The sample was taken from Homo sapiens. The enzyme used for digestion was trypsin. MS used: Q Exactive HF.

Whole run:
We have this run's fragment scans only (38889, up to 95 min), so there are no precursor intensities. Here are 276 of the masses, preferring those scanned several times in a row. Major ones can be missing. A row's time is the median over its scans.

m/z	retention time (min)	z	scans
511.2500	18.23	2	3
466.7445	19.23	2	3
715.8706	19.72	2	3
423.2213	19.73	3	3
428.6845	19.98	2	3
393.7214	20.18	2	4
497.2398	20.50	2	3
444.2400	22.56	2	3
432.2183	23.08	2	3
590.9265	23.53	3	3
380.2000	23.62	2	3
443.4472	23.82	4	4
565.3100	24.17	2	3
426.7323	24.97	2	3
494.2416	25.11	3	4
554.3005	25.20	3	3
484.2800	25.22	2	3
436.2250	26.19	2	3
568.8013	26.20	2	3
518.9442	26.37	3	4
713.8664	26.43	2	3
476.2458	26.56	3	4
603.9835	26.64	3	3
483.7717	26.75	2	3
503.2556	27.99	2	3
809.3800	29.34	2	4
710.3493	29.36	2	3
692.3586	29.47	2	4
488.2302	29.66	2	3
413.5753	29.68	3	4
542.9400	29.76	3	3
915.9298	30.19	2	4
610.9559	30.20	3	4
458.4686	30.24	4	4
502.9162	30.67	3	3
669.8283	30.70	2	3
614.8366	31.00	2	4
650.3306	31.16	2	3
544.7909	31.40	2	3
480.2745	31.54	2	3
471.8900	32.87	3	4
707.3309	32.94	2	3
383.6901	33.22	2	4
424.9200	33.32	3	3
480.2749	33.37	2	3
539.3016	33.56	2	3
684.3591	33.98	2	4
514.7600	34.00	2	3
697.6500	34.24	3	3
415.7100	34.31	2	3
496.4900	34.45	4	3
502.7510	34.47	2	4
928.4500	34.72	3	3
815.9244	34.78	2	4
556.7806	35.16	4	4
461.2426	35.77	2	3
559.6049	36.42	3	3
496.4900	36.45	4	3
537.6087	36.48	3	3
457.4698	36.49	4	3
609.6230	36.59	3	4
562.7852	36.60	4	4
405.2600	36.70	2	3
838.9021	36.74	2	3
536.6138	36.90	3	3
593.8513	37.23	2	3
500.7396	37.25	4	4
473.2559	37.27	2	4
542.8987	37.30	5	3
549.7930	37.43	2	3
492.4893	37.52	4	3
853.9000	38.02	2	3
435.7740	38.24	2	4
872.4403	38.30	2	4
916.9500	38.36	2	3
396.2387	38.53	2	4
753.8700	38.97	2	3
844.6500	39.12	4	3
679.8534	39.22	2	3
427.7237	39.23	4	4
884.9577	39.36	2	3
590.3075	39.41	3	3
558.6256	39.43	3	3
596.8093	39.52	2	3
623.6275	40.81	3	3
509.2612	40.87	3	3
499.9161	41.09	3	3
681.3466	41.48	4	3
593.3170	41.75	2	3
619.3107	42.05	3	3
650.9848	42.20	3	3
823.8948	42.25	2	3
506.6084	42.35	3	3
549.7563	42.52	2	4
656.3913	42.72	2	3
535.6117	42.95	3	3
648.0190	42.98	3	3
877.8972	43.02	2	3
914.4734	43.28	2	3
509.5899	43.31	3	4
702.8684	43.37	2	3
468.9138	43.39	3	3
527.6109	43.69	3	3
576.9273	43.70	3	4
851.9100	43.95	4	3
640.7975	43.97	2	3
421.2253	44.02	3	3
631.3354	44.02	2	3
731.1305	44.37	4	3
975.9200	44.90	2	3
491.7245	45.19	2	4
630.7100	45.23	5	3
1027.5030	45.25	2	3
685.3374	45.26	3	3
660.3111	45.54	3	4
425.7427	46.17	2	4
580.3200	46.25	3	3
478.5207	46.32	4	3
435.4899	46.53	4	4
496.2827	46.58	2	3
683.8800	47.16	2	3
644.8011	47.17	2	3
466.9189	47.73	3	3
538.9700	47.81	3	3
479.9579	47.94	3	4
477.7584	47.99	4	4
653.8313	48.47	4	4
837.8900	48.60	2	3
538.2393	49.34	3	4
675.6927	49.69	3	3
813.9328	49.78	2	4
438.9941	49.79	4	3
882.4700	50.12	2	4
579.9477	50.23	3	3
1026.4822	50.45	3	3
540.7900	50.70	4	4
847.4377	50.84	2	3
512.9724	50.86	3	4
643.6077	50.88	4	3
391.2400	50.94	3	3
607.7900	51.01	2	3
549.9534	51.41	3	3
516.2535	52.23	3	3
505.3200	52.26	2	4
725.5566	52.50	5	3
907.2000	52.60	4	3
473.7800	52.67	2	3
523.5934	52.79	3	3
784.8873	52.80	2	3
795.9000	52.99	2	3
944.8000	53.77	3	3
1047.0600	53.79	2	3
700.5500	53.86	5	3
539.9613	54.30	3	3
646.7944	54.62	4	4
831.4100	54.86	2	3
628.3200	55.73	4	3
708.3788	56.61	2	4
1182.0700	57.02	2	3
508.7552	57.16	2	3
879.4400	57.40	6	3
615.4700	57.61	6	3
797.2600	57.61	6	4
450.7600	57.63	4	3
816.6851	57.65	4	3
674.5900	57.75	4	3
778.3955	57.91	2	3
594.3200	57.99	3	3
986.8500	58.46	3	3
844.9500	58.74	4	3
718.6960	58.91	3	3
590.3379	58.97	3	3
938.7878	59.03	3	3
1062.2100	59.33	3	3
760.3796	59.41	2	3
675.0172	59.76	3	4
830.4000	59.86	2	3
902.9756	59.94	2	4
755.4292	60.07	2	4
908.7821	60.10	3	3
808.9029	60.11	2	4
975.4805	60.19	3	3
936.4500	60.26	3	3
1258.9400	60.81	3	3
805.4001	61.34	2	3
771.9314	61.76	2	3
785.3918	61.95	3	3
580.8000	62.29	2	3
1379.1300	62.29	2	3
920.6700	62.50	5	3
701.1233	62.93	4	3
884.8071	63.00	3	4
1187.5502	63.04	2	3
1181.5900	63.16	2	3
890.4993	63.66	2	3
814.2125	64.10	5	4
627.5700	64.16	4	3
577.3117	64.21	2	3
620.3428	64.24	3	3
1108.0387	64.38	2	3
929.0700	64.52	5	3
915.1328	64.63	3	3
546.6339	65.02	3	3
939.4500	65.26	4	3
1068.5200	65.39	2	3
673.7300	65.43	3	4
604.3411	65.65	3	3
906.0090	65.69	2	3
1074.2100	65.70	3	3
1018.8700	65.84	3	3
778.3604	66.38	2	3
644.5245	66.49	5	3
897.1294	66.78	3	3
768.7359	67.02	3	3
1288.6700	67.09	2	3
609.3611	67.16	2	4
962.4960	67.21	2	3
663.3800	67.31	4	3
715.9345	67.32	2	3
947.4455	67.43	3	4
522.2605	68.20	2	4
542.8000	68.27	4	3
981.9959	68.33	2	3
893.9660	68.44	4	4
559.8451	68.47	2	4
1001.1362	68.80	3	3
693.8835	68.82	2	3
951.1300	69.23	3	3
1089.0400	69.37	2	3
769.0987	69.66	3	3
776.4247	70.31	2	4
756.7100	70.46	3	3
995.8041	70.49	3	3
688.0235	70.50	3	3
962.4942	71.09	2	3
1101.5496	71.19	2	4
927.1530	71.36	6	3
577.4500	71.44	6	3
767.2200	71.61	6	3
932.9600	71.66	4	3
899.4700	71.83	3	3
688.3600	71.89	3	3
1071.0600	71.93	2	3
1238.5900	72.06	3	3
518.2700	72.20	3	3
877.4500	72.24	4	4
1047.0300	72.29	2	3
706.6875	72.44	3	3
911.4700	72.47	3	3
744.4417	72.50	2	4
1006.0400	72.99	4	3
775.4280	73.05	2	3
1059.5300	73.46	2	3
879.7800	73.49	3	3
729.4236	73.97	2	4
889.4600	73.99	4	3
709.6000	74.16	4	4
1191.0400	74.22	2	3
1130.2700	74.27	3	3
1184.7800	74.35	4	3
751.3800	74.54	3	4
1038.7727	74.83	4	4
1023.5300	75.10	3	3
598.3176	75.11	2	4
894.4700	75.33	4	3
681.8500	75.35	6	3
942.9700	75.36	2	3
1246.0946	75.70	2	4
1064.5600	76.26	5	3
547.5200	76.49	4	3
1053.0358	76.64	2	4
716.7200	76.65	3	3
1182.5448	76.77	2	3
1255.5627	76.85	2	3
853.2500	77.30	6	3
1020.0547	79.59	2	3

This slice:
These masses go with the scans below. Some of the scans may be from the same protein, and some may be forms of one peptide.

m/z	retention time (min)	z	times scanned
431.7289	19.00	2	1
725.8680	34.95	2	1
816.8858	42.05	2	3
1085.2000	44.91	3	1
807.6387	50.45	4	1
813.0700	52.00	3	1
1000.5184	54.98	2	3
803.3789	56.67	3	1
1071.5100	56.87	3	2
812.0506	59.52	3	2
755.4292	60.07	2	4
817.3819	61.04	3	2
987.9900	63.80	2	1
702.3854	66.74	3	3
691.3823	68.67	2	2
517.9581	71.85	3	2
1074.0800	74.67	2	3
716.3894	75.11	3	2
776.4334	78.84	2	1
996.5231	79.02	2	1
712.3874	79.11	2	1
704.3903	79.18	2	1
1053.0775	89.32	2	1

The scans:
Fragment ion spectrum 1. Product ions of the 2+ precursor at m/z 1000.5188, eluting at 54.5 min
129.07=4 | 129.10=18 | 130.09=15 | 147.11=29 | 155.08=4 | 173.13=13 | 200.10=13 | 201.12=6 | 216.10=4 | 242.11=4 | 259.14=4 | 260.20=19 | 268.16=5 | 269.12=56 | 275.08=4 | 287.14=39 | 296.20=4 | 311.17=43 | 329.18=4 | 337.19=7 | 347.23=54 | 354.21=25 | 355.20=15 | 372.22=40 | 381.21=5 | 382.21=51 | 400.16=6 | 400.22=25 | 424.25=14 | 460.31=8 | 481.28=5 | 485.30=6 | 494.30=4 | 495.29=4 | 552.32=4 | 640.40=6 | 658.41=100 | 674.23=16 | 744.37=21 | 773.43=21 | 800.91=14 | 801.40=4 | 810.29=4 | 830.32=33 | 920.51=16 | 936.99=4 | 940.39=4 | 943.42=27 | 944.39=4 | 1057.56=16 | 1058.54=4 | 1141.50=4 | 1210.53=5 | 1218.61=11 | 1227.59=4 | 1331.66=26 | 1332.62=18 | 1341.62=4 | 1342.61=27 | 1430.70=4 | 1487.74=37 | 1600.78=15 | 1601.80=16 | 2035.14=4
Putative peptide: AGASIIGVNC(+57.02)HFDPTISLK
Chance of being right: 99%
From: Betaine--homocysteine S-methyltransferase 1 (BHMT, Q93088)
Peak identities: 658.41 = y6; 269.12 = b4-H2O; 347.23 = y3; 382.21 = b5-H2O; 372.22 = a5; 287.14 = b4; 1487.74 = y13; 147.11 = y1; 1342.61 = b13; 1331.66 = y11; 400.22 = b5; 773.43 = y7; 744.37 = y13 2+; 260.20 = y2; 129.10 = y1-H2O; 920.51 = y8; 1057.56 = y9; 130.09 = y1-NH3; 800.91 = y14 2+; 200.10 = b3; 173.13 = internal-SI-CO; 460.31 = y4; 400.16 = internal-HFD; 201.12 = internal-SI; 640.40 = y6-H2O; 259.14 = a4; 129.07 = b2; 1227.59 = b12; 552.32 = b7-H2O; 495.29 = b6-H2O; 1430.70 = y12; 216.10 = internal-GAS; 329.18 = internal-GASI

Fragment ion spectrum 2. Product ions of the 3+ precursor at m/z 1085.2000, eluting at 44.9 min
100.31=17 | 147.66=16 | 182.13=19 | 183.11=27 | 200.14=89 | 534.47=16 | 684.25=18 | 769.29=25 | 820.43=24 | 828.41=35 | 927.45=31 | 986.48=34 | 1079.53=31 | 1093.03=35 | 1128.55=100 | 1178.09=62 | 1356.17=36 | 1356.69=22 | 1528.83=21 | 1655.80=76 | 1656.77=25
Putative peptide: QVADEGDALVAGGVSQTPSYLSC(+57.02)KSETEVKK
Chance of being right: 60%
Lower-ranked matches: another sequence or form (40%)
From: Betaine--homocysteine S-methyltransferase 1 (BHMT, Q93088), if the peptide is right
Peak identities: 1128.55 = y21 2+; 200.14 = a2; 1655.80 = y14; 1178.09 = y22 2+; 1356.17 = y26 2+; 1093.03 = y20 2+; 828.41 = y14 2+; 986.48 = y17 2+; 1079.53 = p-NH3 3+; 769.29 = b8-NH3; 820.43 = y7

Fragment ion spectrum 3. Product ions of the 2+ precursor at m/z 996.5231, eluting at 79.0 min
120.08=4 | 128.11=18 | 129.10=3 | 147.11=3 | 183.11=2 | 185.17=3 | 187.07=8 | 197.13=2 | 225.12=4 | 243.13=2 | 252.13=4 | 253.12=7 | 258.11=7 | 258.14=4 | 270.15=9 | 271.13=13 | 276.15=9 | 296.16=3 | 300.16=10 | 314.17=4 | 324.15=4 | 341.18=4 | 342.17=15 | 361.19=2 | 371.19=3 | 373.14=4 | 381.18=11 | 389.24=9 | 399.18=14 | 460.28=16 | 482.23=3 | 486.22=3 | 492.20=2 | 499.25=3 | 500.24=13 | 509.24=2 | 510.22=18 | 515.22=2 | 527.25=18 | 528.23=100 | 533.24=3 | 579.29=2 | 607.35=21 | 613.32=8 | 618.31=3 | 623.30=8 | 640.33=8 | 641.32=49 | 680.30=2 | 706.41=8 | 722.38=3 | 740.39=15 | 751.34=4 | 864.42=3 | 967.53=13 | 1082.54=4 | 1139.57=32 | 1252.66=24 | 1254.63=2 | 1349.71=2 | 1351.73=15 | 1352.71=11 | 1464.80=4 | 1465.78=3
Putative peptide: (+43.01)-LNAGEIVIGDGGFVFALEK
Chance of being right: 85%
Lower-ranked matches: another sequence or form (15%)
From: Betaine--homocysteine S-methyltransferase 1 (BHMT, Q93088)
Peak identities: 528.23 = b5; 641.32 = b6; 1139.57 = b12; 1252.66 = y12; 607.35 = y5; 510.22 = b5-H2O; 460.28 = y4; 740.39 = b7; 1351.73 = y13; 967.53 = y9; 300.16 = internal-GEI; 389.24 = y3; 276.15 = y2; 706.41 = y6; 187.07 = internal-GE; 258.11 = internal-AGE; 258.14 = y2-H2O; 1464.80 = y14; 1082.54 = b11; 225.12 = internal-EI-H2O; 120.08 = immonium F; 314.17 = internal-ALE; 296.16 = internal-ALE-H2O; 147.11 = y1; 618.31 = y12-NH3 2+; 722.38 = b7-H2O; 129.10 = a1; 361.19 = internal-GGFV; 243.13 = internal-EI

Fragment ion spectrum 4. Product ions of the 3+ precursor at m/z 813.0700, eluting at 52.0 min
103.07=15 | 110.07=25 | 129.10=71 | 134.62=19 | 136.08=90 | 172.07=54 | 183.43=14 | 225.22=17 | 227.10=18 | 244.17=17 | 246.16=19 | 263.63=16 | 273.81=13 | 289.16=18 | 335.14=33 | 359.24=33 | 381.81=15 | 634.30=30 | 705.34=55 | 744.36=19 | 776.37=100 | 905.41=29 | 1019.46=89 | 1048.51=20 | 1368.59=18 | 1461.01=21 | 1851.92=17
Putative peptide: GNYVLEKISGQEVNEAAC(+57.02)DIAR via the M+1 peak
Chance of being right: 90%
From: Betaine--homocysteine S-methyltransferase 1 (BHMT, Q93088)
Peak identities: 776.37 = y7; 136.08 = immonium Y; 1019.46 = y9; 705.34 = y6; 172.07 = b2; 335.14 = b3; 359.24 = y3; 634.30 = y5; 905.41 = y8; 246.16 = y2

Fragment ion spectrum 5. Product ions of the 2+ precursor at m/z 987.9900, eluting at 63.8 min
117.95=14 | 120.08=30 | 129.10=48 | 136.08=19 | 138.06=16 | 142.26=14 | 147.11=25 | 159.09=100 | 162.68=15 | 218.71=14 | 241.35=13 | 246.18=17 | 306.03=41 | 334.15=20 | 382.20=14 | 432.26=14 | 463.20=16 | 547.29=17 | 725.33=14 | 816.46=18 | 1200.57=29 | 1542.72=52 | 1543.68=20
Putative peptide: DAQIRDSWLDNIDWVK via the M+1 peak
Chance of being right: 90%
From: CD2 antigen cytoplasmic tail-binding protein 2 (CD2BP2, O95400)
Peak identities: 159.09 = immonium W; 1542.72 = b13; 129.10 = y1-H2O; 1200.57 = b10; 147.11 = y1; 547.29 = y4; 246.18 = y2; 432.26 = y3

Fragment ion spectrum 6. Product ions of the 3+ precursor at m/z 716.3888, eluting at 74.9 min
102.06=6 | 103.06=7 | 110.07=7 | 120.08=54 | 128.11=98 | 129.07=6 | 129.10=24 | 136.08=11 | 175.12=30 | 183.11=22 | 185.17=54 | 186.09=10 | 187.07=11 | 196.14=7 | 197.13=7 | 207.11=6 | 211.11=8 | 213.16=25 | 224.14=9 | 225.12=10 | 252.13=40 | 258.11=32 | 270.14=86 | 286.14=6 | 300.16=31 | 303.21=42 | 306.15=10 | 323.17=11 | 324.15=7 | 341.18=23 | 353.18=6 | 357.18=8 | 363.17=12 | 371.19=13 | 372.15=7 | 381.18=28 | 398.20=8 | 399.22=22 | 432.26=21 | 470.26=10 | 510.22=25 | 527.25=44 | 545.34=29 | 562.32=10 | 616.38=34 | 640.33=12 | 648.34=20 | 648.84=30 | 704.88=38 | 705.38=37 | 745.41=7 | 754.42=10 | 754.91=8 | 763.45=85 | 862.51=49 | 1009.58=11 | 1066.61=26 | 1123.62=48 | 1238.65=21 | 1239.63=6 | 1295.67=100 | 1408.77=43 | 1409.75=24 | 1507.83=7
Putative peptide: (+42.01)-LNAGEIVIGDGGFVFALEKR
Chance of being right: 85%
Lower-ranked matches: another sequence or form (15%)
From: Betaine--homocysteine S-methyltransferase 1 (BHMT, Q93088)
Peak identities: 1295.67 = y12; 128.11 = a1; 270.14 = b2; 763.45 = y6; 120.08 = immonium F; 185.17 = internal-IV-CO; 862.51 = y7; 1123.62 = y10; 527.25 = b5; 1408.77 = y13; 303.21 = y2; 252.13 = b2-H2O; 704.88 = y13 2+; 616.38 = y5; 258.11 = internal-AGE; 300.16 = internal-GEI; 175.12 = y1; 648.84 = y12 2+ isotope; 545.34 = y4; 381.18 = b4-NH3; 1066.61 = y9; 213.16 = internal-IV; 510.22 = b5-NH3; 341.18 = b3; 399.22 = internal-GEIV; 1238.65 = y11; 432.26 = y3; 648.34 = y12 2+; 371.19 = internal-AGEI; 640.33 = b6; 1009.58 = y8; 323.17 = b3-H2O; 187.07 = internal-GE; 562.32 = y10 2+; 754.42 = y14 2+; 186.09 = internal-NA; 398.20 = b4; 745.41 = y14-H2O 2+; 324.15 = b3-NH3; 372.15 = internal-NAGE; 1507.83 = y14; 286.14 = internal-IGD; 102.06 = immonium E; 129.07 = internal-AG

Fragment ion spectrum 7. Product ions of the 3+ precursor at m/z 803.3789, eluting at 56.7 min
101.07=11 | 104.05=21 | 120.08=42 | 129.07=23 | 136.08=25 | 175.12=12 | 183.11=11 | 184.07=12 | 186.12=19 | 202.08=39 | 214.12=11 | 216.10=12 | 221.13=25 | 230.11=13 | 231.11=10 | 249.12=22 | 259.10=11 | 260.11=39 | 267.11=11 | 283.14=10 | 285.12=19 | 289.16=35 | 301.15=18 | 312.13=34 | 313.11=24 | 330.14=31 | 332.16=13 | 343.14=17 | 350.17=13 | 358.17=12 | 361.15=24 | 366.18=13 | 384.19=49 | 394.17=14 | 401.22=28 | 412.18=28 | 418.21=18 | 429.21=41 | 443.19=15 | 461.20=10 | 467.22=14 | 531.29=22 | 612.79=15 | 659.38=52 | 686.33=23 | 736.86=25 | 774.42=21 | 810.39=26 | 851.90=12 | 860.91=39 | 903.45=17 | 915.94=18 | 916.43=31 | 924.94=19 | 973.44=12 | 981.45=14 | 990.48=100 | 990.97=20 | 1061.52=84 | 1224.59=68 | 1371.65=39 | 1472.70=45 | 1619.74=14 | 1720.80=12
Putative peptide: AGSNVMQTFTFYASEDKLENR
Chance of being right: 99%
From: Betaine--homocysteine S-methyltransferase 1 (BHMT, Q93088)
Peak identities: 990.48 = y8; 1061.52 = y9; 1224.59 = y10; 659.38 = y5; 1472.70 = y12; 120.08 = immonium F; 429.21 = b5; 202.08 = internal-SN; 860.91 = y14 2+; 260.11 = internal-MQ; 1371.65 = y11; 289.16 = y2; 312.13 = b4-H2O; 330.14 = b4; 916.43 = y15-NH3 2+; 412.18 = b5-NH3; 401.22 = a5; 810.39 = y13 2+; 221.13 = internal-TF-CO; 736.86 = y12 2+; 136.08 = immonium Y; 361.15 = internal-MQT; 313.11 = b4-NH3; 129.07 = b2; 686.33 = y11 2+; 531.29 = y4; 249.12 = internal-TF; 104.05 = immonium M; 774.42 = y6; 924.94 = y15 2+; 186.12 = internal-NV-CO; 301.15 = internal-SNV; 418.21 = y3; 915.94 = y15-H2O 2+; 343.14 = internal-MQT-H2O; 903.45 = y7; 612.79 = y10 2+; 332.16 = internal-TFT-H2O; 230.11 = internal-QT; 350.17 = internal-TFT; 175.12 = y1; 216.10 = b3; 184.07 = internal-SN-H2O; 358.17 = internal-GSNV; 214.12 = internal-NV; 101.07 = a2; 259.10 = internal-GSN; 231.11 = internal-TF-H2O; 283.14 = internal-SNV-H2O

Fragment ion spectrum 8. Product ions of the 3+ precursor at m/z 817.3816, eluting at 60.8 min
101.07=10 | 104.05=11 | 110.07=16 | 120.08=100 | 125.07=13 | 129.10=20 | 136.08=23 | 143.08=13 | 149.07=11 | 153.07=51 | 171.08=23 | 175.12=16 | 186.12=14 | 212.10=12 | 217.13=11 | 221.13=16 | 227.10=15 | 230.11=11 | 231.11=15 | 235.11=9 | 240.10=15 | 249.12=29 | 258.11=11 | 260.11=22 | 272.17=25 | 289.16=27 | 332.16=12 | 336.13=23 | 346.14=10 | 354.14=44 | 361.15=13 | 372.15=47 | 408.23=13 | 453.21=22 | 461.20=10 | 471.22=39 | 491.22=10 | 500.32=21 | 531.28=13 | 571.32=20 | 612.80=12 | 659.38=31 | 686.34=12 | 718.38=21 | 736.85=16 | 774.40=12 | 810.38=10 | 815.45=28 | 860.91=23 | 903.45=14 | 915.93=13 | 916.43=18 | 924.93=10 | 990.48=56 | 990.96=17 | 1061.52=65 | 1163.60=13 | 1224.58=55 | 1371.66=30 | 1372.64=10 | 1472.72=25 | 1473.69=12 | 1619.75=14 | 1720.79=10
Against scan 7, this peptide measures about 42.01 Da heavier. Shared peaks include that scan's y10 2+, y11, y11 2+, y12, y12 2+, y13 2+, y14 2+ and y15 2+. Moved by the same mass: that scan's b2 to 171.08, b3 to 258.11, b4 to 372.15, b5 to 471.22.
Putative peptide: (+42.01)-AGSNVMQTFTFYASEDKLENR
Chance of being right: 90%
From: Betaine--homocysteine S-methyltransferase 1 (BHMT, Q93088)
Peak identities: 120.08 = immonium F; 1061.52 = y9; 990.48 = y8; 1224.58 = y10; 153.07 = b2-H2O; 372.15 = b4; 354.14 = b4-H2O; 471.22 = b5; 659.38 = y5; 1371.66 = y11; 249.12 = internal-TF; 289.16 = y2; 1472.72 = y12; 136.08 = immonium Y; 171.08 = b2; 860.91 = y14 2+; 453.21 = b5-H2O; 260.11 = internal-MQ; 916.43 = y15-NH3 2+; 175.12 = y1; 736.85 = y12 2+; 221.13 = internal-TF-CO; 240.10 = b3-H2O; 231.11 = internal-VM; 903.45 = y7; 1619.75 = y13; 915.93 = y15-H2O 2+; 361.15 = internal-MQT; 143.08 = a2; 531.28 = y4; 686.34 = y11 2+; 612.80 = y10 2+; 774.40 = y6; 104.05 = immonium M; 230.11 = a3; 258.11 = b3; 101.07 = immonium Q; 1720.79 = y14; 924.93 = y15 2+; 810.38 = y13 2+; 235.11 = internal-YA

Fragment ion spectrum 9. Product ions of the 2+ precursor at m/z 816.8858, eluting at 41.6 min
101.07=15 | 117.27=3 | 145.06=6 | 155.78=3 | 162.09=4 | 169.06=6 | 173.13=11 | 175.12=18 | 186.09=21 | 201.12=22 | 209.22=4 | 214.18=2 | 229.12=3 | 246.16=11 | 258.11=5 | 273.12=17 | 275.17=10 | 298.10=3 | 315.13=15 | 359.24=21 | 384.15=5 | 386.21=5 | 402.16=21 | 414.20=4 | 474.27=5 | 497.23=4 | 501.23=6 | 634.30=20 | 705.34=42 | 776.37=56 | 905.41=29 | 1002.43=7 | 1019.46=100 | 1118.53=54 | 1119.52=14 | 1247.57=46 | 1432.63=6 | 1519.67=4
Putative peptide: ISGQEVNEAAC(+57.02)DIAR
Chance of being right: 99%
From: Betaine--homocysteine S-methyltransferase 1 (BHMT, Q93088)
Peak identities: 1019.46 = y9; 776.37 = y7; 1118.53 = y10; 1247.57 = y11; 705.34 = y6; 905.41 = y8; 201.12 = b2; 186.09 = internal-GQ; 402.16 = internal-SGQE; 359.24 = y3; 634.30 = y5; 175.12 = y1; 273.12 = internal-SGQ; 101.07 = immonium Q; 315.13 = internal-GQE; 246.16 = y2; 173.13 = a2; 1002.43 = y9-NH3; 501.23 = y9-H2O 2+; 1432.63 = y13; 145.06 = internal-SG; 258.11 = internal-QE; 474.27 = y4; 386.21 = b4; 414.20 = internal-GQEV; 497.23 = b5-H2O; 1519.67 = y14; 229.12 = internal-EV

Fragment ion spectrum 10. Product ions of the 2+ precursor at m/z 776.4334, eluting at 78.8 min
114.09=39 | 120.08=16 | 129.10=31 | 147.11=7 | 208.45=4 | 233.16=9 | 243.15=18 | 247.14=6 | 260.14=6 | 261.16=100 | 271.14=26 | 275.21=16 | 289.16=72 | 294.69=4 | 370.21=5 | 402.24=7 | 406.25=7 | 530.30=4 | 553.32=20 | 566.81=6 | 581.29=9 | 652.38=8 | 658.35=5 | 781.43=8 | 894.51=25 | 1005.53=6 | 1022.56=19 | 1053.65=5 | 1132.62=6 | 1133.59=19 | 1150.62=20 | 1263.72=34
Putative peptide: (+42.01)-VFLQQLEVFMKK
Chance of being right: 85%
Lower-ranked matches: another sequence or form (15%)
From: Betaine--homocysteine S-methyltransferase 1 (BHMT, Q93088)
Peak identities: 261.16 = a2; 289.16 = b2; 114.09 = a1; 1263.72 = y10; 129.10 = y1-H2O; 271.14 = b2-H2O; 894.51 = y7; 553.32 = y4; 1150.62 = y9; 1022.56 = y8; 1133.59 = y9-NH3; 120.08 = immonium F; 275.21 = y2; 652.38 = y5; 781.43 = y6; 406.25 = y3; 147.11 = y1; 402.24 = b3; 566.81 = y9-H2O 2+; 1132.62 = y9-H2O; 247.14 = internal-VF; 1005.53 = y8-NH3; 260.14 = internal-MK; 370.21 = internal-LQQ; 658.35 = b5; 530.30 = b4

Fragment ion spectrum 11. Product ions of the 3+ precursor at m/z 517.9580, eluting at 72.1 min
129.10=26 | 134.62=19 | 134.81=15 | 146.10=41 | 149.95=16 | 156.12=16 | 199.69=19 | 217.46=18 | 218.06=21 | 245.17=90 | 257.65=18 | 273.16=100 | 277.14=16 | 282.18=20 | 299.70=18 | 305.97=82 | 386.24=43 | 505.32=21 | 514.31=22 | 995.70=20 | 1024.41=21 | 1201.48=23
Putative peptide: unknown

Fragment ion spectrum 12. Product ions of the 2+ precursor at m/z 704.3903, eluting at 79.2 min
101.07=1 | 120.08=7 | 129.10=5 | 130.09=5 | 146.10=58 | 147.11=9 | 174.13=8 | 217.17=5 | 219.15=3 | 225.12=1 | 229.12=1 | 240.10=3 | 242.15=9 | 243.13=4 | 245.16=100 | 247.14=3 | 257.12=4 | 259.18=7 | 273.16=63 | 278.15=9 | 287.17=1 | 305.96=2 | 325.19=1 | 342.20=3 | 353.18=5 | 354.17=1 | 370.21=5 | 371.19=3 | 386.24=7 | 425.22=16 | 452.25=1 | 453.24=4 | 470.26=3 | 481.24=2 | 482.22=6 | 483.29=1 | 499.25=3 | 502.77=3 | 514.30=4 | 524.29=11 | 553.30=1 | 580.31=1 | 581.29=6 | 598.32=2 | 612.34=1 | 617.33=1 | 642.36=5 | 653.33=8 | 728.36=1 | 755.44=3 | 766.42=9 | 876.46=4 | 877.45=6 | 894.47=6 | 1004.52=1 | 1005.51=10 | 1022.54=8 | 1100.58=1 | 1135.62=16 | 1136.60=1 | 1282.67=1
Putative peptide: (+26.02)-VFLQQLEVFMK
Chance of being right: 85%
Lower-ranked matches: another sequence or form (15%)
From: Betaine--homocysteine S-methyltransferase 1 (BHMT, Q93088)
Peak identities: 245.16 = a2; 273.16 = b2; 425.22 = y3; 1135.62 = y9; 524.29 = y4; 1005.51 = y8-NH3; 278.15 = y2; 242.15 = internal-LQ; 147.11 = y1; 766.42 = y6; 653.33 = y5; 1022.54 = y8; 386.24 = b3; 120.08 = immonium F; 894.47 = y7; 877.45 = y7-NH3; 129.10 = y1-H2O; 370.21 = internal-LQQ; 353.18 = internal-QLE-H2O; 130.09 = y1-NH3; 642.36 = b5; 243.13 = internal-LE; 514.30 = b4; 876.46 = y7-H2O; 257.12 = internal-QQ; 755.44 = b6; 499.25 = internal-QQLE; 371.19 = internal-QLE; 470.26 = internal-QLEV; 502.77 = y8-H2O 2+; 247.14 = internal-VF; 219.15 = internal-VF-CO; 342.20 = internal-LEV; 1004.52 = y8-H2O; 483.29 = internal-LQQL; 101.07 = immonium Q; 225.12 = internal-LE-H2O; 229.12 = internal-EV

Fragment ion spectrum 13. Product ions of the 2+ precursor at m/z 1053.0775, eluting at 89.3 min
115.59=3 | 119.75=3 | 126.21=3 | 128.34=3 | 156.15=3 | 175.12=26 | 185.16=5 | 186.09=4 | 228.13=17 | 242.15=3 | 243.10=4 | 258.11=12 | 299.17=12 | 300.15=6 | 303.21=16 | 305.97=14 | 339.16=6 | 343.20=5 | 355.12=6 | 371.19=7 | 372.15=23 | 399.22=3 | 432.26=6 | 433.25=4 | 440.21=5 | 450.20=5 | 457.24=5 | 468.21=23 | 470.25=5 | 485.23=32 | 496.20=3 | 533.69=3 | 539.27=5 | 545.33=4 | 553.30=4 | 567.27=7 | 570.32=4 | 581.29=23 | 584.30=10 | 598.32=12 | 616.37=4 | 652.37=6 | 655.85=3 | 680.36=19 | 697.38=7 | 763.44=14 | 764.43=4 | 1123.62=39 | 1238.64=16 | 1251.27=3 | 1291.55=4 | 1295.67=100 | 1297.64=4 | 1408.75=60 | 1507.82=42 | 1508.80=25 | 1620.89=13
Relative to scan 6, the neutral mass is about 42.00 Da lighter. Shared peaks include that scan's y4, y5, y6, y10, y11, y12, y13 and y14. Shifted by that mass: that scan's b2 to 228.13, b3 to 299.17, b5 to 485.23, b6 to 598.32.
Putative peptide: LNAGEIVIGDGGFVFALEKR
Chance of being right: 99%
From: Betaine--homocysteine S-methyltransferase 1 (BHMT, Q93088)
Peak identities: 1295.67 = y12; 1408.75 = y13; 1507.82 = y14; 1123.62 = y10; 485.23 = b5; 175.12 = y1; 372.15 = internal-NAGE; 581.29 = b6-NH3; 468.21 = b5-NH3; 680.36 = b7-NH3; 228.13 = b2; 303.21 = y2; 1238.64 = y11; 763.44 = y6; 1620.89 = y15; 258.11 = internal-AGE; 598.32 = b6; 299.17 = b3; 371.19 = internal-AGEI; 697.38 = b7; 300.15 = internal-GEI; 339.16 = b4-NH3; 432.26 = y3; 457.24 = a5; 616.37 = y5; 545.33 = y4; 570.32 = a6; 186.09 = internal-NA; 553.30 = y10-H2O 2+; 399.22 = internal-GEIV

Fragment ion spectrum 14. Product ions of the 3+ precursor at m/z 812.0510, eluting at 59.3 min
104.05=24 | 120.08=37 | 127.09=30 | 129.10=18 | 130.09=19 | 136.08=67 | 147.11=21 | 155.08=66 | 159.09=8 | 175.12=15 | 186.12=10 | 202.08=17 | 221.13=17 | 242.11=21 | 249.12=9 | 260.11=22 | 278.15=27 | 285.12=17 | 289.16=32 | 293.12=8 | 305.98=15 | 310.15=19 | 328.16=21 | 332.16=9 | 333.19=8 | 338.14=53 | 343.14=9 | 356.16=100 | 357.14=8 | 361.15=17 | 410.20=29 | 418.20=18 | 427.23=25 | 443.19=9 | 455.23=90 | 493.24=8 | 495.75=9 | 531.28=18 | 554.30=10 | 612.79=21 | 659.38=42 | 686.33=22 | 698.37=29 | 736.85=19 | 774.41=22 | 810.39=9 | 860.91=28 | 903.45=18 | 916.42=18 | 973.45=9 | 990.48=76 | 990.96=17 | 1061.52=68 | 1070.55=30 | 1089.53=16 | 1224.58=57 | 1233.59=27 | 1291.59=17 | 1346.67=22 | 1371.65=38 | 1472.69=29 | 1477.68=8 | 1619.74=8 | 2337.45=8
Relative to scan 7, this peptide measures about 26.02 Da heavier. Recurring here: scan 7's y10, y10 2+, y11, y11 2+, y12, y12 2+, y13 2+ and y14 2+. Shifted by that mass: that scan's b2 to 155.08, b3 to 242.11, b4 to 356.16, b5 to 455.23.
Putative peptide: (+26.02)-AGSNVMQTFTFYASEDKLENR
Chance of being right: 90%
From: Betaine--homocysteine S-methyltransferase 1 (BHMT, Q93088)
Peak identities: 356.16 = b4; 455.23 = b5; 990.48 = y8; 1061.52 = y9; 136.08 = immonium Y; 155.08 = b2; 1224.58 = y10; 338.14 = b4-H2O; 659.38 = y5; 1371.65 = y11; 120.08 = immonium F; 289.16 = y2; 127.09 = a2; 1472.69 = y12; 860.91 = y14 2+; 427.23 = a5; 104.05 = immonium M; 686.33 = y11 2+; 260.11 = internal-MQ; 774.41 = y6; 242.11 = b3; 328.16 = a4; 612.79 = y10 2+; 736.85 = y12 2+; 916.42 = y15-NH3 2+; 903.45 = y7; 418.20 = y3; 202.08 = internal-SN; 361.15 = internal-MQT; 221.13 = internal-TF-CO; 175.12 = y1; 973.45 = y8-NH3; 810.39 = y13 2+; 249.12 = internal-TF; 495.75 = y8 2+; 343.14 = internal-MQT-H2O; 1619.74 = y13

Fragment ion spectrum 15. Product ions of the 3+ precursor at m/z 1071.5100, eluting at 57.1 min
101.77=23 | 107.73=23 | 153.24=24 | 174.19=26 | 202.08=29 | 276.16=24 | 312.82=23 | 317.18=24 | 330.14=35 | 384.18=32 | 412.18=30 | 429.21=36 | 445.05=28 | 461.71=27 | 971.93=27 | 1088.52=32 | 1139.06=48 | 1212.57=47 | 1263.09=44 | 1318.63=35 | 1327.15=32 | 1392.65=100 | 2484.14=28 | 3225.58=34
Putative peptide: AGSNVMQTFTFYASEDKLEN(+0.98)RGNYVLEK
Chance of being right: 40%
Lower-ranked matches: AGSNVMQTFTFYASEDKLENRGN(+0.98)YVLEK (40%); another sequence or form (20%)
From: Betaine--homocysteine S-methyltransferase 1 (BHMT, Q93088), if the peptide is right
Peak identities, assuming the first: 1392.65 = y23 2+; 1139.06 = y19 2+; 1212.57 = y20 2+; 1263.09 = y21 2+; 429.21 = b5; 330.14 = b4; 1318.63 = y22-NH3 2+; 1327.15 = y22 2+; 1088.52 = y18 2+; 412.18 = b5-NH3; 202.08 = internal-SN; 276.16 = y2; 317.18 = y5-H2O 2+

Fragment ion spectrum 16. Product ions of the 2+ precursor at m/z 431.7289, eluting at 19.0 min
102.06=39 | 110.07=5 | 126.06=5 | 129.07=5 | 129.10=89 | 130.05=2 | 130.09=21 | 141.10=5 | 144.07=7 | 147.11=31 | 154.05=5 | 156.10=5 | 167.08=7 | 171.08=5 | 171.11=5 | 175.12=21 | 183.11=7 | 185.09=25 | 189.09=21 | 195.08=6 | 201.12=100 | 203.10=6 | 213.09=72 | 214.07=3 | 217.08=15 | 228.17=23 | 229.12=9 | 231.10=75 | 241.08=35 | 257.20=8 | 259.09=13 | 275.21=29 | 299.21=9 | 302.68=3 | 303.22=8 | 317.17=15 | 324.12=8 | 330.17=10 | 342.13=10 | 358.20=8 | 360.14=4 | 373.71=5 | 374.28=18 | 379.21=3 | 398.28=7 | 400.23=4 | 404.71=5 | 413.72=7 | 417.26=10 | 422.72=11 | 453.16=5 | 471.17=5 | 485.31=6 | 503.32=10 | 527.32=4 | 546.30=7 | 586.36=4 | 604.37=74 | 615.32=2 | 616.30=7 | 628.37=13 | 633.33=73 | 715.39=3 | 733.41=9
Putative peptide: (+42.01)-SETEVKK
Chance of being right: 90%
From: Betaine--homocysteine S-methyltransferase 1 (BHMT, Q93088)
Peak identities: 129.10 = y1-H2O; 231.10 = a2; 604.37 = y5; 102.06 = a1; 241.08 = b2-H2O; 147.11 = y1; 275.21 = y2; 130.09 = y1-NH3; 374.28 = y3; 259.09 = b2; 422.72 = p-H2O 2+; 503.32 = y4; 330.17 = internal-TEV; 342.13 = b3-H2O; 733.41 = y6; 257.20 = y2-H2O; 358.20 = y6-H2O 2+; 485.31 = y4-H2O; 471.17 = b4-H2O; 360.14 = b3; 586.36 = y5-H2O; 715.39 = y6-H2O; 302.68 = y5 2+; 130.05 = b1

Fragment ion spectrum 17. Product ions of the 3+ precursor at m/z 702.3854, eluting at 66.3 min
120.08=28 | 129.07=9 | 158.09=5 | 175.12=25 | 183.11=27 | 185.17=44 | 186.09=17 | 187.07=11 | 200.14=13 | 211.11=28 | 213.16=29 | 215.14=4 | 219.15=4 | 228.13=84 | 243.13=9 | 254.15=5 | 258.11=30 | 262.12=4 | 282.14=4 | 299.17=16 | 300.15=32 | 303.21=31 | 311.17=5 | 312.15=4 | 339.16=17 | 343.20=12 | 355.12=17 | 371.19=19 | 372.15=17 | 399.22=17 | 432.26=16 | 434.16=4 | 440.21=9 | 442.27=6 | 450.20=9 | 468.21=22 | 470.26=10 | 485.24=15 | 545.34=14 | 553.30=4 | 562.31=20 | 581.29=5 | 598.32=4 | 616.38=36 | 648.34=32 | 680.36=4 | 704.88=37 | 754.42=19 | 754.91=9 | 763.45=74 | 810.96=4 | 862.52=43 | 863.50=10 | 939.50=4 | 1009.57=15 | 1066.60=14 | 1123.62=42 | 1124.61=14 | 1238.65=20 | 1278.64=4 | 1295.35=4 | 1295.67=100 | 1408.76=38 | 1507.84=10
Same neutral mass as scan 13, in a different charge state, but 23 min earlier. Shared peaks include scan 13's y4, y5, y6, y10, y11, y12, y13 and y14.
Putative peptide: LNAGEIVIGDGGFVFALEKR
Chance of being right: 99%
From: Betaine--homocysteine S-methyltransferase 1 (BHMT, Q93088)
Peak identities: 1295.67 = y12; 228.13 = b2; 763.45 = y6; 185.17 = internal-IV-CO; 862.52 = y7; 1123.62 = y10; 1408.76 = y13; 704.88 = y13 2+; 616.38 = y5; 648.34 = y12 2+; 300.15 = internal-GEI; 303.21 = y2; 258.11 = internal-AGE; 213.16 = internal-IV; 120.08 = immonium F; 211.11 = b2-NH3; 175.12 = y1; 468.21 = b5-NH3; 1238.65 = y11; 562.31 = y10 2+; 754.42 = y14 2+; 399.22 = internal-GEIV; 186.09 = internal-NA; 372.15 = internal-NAGE; 339.16 = b4-NH3; 299.17 = b3; 432.26 = y3; 1009.57 = y8; 485.24 = b5; 545.34 = y4; 1066.60 = y9; 200.14 = a2; 187.07 = internal-GE; 1507.84 = y14; 243.13 = internal-EI; 129.07 = internal-AG; 442.27 = internal-ALEK; 158.09 = y1-NH3; 581.29 = b6-NH3; 598.32 = b6; 680.36 = b7-NH3; 1278.64 = y12-NH3; 939.50 = y18 2+; 810.96 = y15 2+; 262.12 = internal-GGF; 215.14 = internal-EI-CO; 282.14 = b3-NH3

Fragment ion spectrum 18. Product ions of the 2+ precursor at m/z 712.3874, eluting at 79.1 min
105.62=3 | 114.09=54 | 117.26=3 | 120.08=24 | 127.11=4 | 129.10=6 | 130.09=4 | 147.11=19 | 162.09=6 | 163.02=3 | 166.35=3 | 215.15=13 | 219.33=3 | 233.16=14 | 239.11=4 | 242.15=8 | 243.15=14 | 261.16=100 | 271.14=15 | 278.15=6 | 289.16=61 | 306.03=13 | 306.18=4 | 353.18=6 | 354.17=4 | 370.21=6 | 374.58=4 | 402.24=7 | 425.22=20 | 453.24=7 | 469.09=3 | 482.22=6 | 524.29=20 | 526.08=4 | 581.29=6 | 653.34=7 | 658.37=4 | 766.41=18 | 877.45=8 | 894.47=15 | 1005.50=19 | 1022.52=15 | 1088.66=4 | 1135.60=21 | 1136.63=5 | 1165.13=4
Compared with scan 10, this peptide measures about 128.09 Da lighter. Shared peaks include scan 10's b2, b3, b5 and y1. Shifted by that mass: scan 10's y3 to 278.15 (y2 here), y4 to 425.22 (y3 here), y5 to 524.29 (y4 here), y6 to 653.34 (y5 here), y7 to 766.41 (y6 here).
Putative peptide: (+42.01)-VFLQQLEVFMK
Chance of being right: 80%
Lower-ranked matches: another sequence or form (20%)
From: Betaine--homocysteine S-methyltransferase 1 (BHMT, Q93088), if the peptide is right
Peak identities: 261.16 = a2; 289.16 = b2; 114.09 = a1; 120.08 = immonium F; 1135.60 = y9; 425.22 = y3; 524.29 = y4; 147.11 = y1; 1005.50 = y8-NH3; 766.41 = y6; 271.14 = b2-H2O; 894.47 = y7; 1022.52 = y8; 242.15 = internal-LQ; 877.45 = y7-NH3; 402.24 = b3; 653.34 = y5; 370.21 = internal-LQQ; 129.10 = y1-H2O; 278.15 = y2; 658.37 = b5; 130.09 = y1-NH3

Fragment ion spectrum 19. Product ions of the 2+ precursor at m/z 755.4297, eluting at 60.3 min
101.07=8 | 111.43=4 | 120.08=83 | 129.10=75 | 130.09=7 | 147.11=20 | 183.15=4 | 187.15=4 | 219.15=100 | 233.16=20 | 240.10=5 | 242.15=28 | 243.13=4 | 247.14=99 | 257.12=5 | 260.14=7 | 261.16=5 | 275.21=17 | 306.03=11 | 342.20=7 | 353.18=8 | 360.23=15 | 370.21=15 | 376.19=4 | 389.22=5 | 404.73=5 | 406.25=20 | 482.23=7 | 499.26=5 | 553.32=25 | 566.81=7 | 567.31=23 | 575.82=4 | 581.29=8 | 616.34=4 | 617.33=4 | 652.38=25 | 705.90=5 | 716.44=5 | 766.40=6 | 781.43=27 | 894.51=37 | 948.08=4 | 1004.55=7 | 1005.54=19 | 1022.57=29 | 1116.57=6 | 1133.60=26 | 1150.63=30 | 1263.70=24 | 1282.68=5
Against scan 10, the neutral mass is about 42.01 Da lighter. Recurring here: scan 10's y3, y4, y5, y6, y7, y8, y9 and y10. Moved by the same mass: that scan's b2 to 247.14, b3 to 360.23, b5 to 616.34.
Putative peptide: VFLQQLEVFMKK
Chance of being right: 99%
From: Betaine--homocysteine S-methyltransferase 1 (BHMT, Q93088)
Peak identities: 219.15 = a2; 247.14 = b2; 120.08 = immonium F; 129.10 = y1-H2O; 894.51 = y7; 1150.63 = y9; 1022.57 = y8; 242.15 = internal-LQ; 781.43 = y6; 1133.60 = y9-NH3; 553.32 = y4; 652.38 = y5; 1263.70 = y10; 567.31 = y9-NH3 2+; 233.16 = internal-FL-CO; 406.25 = y3; 147.11 = y1; 1005.54 = y8-NH3; 275.21 = y2; 360.23 = b3; 370.21 = internal-LQQ; 101.07 = immonium Q; 1004.55 = y8-H2O; 566.81 = y9-H2O 2+; 342.20 = internal-LEV; 130.09 = y1-NH3; 260.14 = internal-MK; 389.22 = y3-NH3; 261.16 = internal-FL; 705.90 = y11 2+; 257.12 = internal-QQ; 243.13 = internal-LE; 616.34 = b5; 575.82 = y9 2+

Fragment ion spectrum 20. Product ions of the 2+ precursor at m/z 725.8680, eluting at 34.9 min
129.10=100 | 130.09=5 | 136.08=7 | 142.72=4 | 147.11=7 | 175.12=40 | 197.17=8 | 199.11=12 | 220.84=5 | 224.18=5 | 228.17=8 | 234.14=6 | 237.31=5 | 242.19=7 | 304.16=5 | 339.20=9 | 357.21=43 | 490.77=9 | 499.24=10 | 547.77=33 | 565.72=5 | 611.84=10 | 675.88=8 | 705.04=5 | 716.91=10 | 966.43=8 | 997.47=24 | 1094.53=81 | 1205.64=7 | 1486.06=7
Putative peptide: KLDPPGGQFYNSK
Chance of being right: 90%
From: CD2 antigen cytoplasmic tail-binding protein 2 (CD2BP2, O95400)
Peak identities: 129.10 = y1-H2O; 1094.53 = y10; 357.21 = b3; 547.77 = y10 2+; 997.47 = y9; 499.24 = y9 2+; 339.20 = b3-H2O; 147.11 = y1; 136.08 = immonium Y; 242.19 = b2; 234.14 = y2; 130.09 = y1-NH3; 224.18 = b2-H2O

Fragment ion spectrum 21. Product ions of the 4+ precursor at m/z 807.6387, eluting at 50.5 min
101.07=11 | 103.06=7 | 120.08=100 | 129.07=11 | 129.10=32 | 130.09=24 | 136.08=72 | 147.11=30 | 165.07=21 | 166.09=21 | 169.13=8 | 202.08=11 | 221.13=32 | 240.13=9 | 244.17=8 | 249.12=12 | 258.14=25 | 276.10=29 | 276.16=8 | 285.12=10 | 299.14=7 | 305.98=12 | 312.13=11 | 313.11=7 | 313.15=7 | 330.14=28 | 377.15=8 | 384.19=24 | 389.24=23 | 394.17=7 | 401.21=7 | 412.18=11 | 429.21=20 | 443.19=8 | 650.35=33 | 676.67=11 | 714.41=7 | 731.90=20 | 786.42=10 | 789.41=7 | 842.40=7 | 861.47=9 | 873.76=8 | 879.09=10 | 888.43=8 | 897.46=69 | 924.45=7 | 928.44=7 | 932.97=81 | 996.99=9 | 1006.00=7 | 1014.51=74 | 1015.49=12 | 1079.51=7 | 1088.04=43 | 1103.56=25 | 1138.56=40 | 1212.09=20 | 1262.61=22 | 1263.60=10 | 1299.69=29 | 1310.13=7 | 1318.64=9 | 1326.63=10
Against scan 7, the neutral mass is about 819.41 Da heavier. The peaks in common include that scan's b2, b4 and b5.
Putative peptide: AGSNVM(+15.99)QTFTFYASEDKLENRGNYVLEK
Chance of being right: 99%
From: Betaine--homocysteine S-methyltransferase 1 (BHMT, Q93088)
Peak identities: 120.08 = immonium F; 932.97 = y16 2+; 1014.51 = y17 2+; 136.08 = immonium Y; 897.46 = y15 2+; 1088.04 = y18 2+; 1138.56 = y19 2+; 129.10 = y1-H2O; 221.13 = internal-TF-CO; 147.11 = y1; 276.10 = internal-M(+15.99)Q; 330.14 = b4; 258.14 = y2-H2O; 130.09 = y1-NH3; 389.24 = y3; 1262.61 = y21 2+; 731.90 = y12 2+; 429.21 = b5; 1212.09 = y20 2+; 249.12 = internal-TF; 412.18 = b5-NH3; 202.08 = internal-SN; 312.13 = b4-H2O; 129.07 = b2; 676.67 = y17 3+; 101.07 = a2; 1326.63 = y22 2+; 377.15 = internal-M(+15.99)QT; 276.16 = y2; 789.41 = y13 2+; 1079.51 = y18-NH3 2+; 313.11 = b4-NH3; 401.21 = a5; 924.45 = y16-NH3 2+; 1006.00 = y17-NH3 2+

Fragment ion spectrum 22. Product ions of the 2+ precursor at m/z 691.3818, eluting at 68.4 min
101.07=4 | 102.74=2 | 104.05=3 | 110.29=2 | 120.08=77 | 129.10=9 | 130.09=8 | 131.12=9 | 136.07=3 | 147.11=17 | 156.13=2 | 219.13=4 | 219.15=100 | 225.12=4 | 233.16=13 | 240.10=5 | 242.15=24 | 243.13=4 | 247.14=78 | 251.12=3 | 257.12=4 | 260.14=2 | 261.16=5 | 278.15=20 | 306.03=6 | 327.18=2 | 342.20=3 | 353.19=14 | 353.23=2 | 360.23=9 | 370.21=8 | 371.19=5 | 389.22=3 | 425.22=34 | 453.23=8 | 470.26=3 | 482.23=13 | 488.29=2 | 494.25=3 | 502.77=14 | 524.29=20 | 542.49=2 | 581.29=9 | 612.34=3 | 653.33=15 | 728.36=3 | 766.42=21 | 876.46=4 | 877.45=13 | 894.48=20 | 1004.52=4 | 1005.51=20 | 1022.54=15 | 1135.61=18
Against scan 12, this peptide measures about 26.02 Da lighter. Shared peaks include that scan's y2, y3, y4, y5, y6, y7, y8 and y9. Moved by the same mass: that scan's b2 to 247.14, b3 to 360.23, b4 to 488.29.
Putative peptide: VFLQQLEVFMK
Chance of being right: 99%
From: Betaine--homocysteine S-methyltransferase 1 (BHMT, Q93088)
Peak identities: 219.15 = a2; 247.14 = b2; 120.08 = immonium F; 425.22 = y3; 242.15 = internal-LQ; 766.42 = y6; 1005.51 = y8-NH3; 278.15 = y2; 894.48 = y7; 524.29 = y4; 1135.61 = y9; 147.11 = y1; 1022.54 = y8; 653.33 = y5; 502.77 = y8-H2O 2+; 877.45 = y7-NH3; 233.16 = internal-FL-CO; 129.10 = y1-H2O; 360.23 = b3; 370.21 = internal-LQQ; 130.09 = y1-NH3; 371.19 = internal-QLE; 261.16 = internal-FL; 876.46 = y7-H2O; 257.12 = internal-QQ; 101.07 = immonium Q; 1004.52 = y8-H2O; 243.13 = internal-LE; 225.12 = internal-LE-H2O; 104.05 = immonium M; 470.26 = internal-QLEV; 389.22 = internal-FLQ; 342.20 = internal-LEV; 488.29 = b4; 260.14 = y2-H2O

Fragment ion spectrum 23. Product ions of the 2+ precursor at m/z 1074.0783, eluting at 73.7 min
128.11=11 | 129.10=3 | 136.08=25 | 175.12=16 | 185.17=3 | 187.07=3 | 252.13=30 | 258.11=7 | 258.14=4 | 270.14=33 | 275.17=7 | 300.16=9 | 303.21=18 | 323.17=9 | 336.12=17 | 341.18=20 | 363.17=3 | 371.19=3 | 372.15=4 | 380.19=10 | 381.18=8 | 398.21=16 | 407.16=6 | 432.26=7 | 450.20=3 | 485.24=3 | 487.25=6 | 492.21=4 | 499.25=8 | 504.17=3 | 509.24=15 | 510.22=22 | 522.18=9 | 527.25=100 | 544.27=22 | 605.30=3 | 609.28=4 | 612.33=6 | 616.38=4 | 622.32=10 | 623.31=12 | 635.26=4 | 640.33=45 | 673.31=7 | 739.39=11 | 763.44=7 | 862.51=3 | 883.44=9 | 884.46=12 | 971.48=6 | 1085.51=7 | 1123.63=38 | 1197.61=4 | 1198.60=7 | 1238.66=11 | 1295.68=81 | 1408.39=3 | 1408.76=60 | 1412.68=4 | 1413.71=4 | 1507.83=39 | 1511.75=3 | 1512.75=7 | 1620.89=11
The same neutral mass as scan 6, in a different charge state. The peaks in common include that scan's y5, y6, y7, y10, y11, y12, y13 and y14.
Putative peptide: (+42.01)-LNAGEIVIGDGGFVFALEKR
Chance of being right: 75%
Lower-ranked matches: another sequence or form (25%)
From: Betaine--homocysteine S-methyltransferase 1 (BHMT, Q93088), if the peptide is right
Peak identities: 527.25 = b5; 1295.68 = y12; 1408.76 = y13; 640.33 = b6; 1507.83 = y14; 1123.63 = y10; 270.14 = b2; 252.13 = b2-H2O; 510.22 = b5-NH3; 341.18 = b3; 303.21 = y2; 175.12 = y1; 398.21 = b4; 509.24 = b5-H2O; 623.31 = b6-NH3; 1238.66 = y11; 739.39 = b7; 128.11 = a1; 622.32 = b6-H2O; 380.19 = b4-H2O; 300.16 = internal-GEI; 323.17 = b3-H2O; 499.25 = a5; 381.18 = b4-NH3; 432.26 = y3; 763.44 = y6; 258.11 = internal-AGE; 612.33 = a6; 616.38 = y5; 258.14 = internal-EK; 862.51 = y7; 187.07 = internal-GE; 371.19 = internal-AGEI

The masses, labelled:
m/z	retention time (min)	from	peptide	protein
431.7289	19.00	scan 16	(+42.01)-SETEVKK	BHMT
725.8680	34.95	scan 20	KLDPPGGQFYNSK	CD2BP2
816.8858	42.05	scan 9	ISGQEVNEAAC(+57.02)DIAR	BHMT
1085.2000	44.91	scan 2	QVADEGDALVAGGVSQTPSYLSC(+57.02)KSETEVKK (uncertain)	BHMT, if the peptide is right
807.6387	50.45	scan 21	AGSNVM(+15.99)QTFTFYASEDKLENRGNYVLEK	BHMT
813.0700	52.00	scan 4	GNYVLEKISGQEVNEAAC(+57.02)DIAR via the M+1 peak	BHMT
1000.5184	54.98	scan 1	AGASIIGVNC(+57.02)HFDPTISLK	BHMT
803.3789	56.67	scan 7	AGSNVMQTFTFYASEDKLENR	BHMT
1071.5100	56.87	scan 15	AGSNVMQTFTFYASEDKLEN(+0.98)RGNYVLEK (only a guess)	BHMT, if the peptide is right
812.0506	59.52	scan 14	(+26.02)-AGSNVMQTFTFYASEDKLENR	BHMT
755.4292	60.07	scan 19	VFLQQLEVFMKK	BHMT
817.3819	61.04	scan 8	(+42.01)-AGSNVMQTFTFYASEDKLENR	BHMT
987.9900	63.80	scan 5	DAQIRDSWLDNIDWVK via the M+1 peak	CD2BP2
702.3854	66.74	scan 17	LNAGEIVIGDGGFVFALEKR	BHMT
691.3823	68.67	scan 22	VFLQQLEVFMK	BHMT
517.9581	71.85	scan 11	unlabelled	-
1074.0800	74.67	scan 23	(+42.01)-LNAGEIVIGDGGFVFALEKR (uncertain)	BHMT, if the peptide is right
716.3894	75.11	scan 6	(+42.01)-LNAGEIVIGDGGFVFALEKR	BHMT
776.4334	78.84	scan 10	(+42.01)-VFLQQLEVFMKK	BHMT
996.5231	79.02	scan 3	(+43.01)-LNAGEIVIGDGGFVFALEK	BHMT
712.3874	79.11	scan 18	(+42.01)-VFLQQLEVFMK (uncertain)	BHMT, if the peptide is right
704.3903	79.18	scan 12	(+26.02)-VFLQQLEVFMK	BHMT
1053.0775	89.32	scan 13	LNAGEIVIGDGGFVFALEKR	BHMT

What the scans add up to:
- Scans 1, 3, 4, 6, 7, 8, 9, 10, 12, 13, 14, 16, 17, 19, 21 and 22: 10 peptides of Betaine--homocysteine S-methyltransferase 1 (BHMT, Q93088). These scans cover residues 17-36, 66-108, 133-151 and 208-226 of its 406 residues. Scans 2, 15, 18 and 23 may belong here too.
- Scans 5 and 20: 2 peptides of CD2 antigen cytoplasmic tail-binding protein 2 (CD2BP2, O95400). These scans cover residues 112-127 and 321-333 of its 341 residues.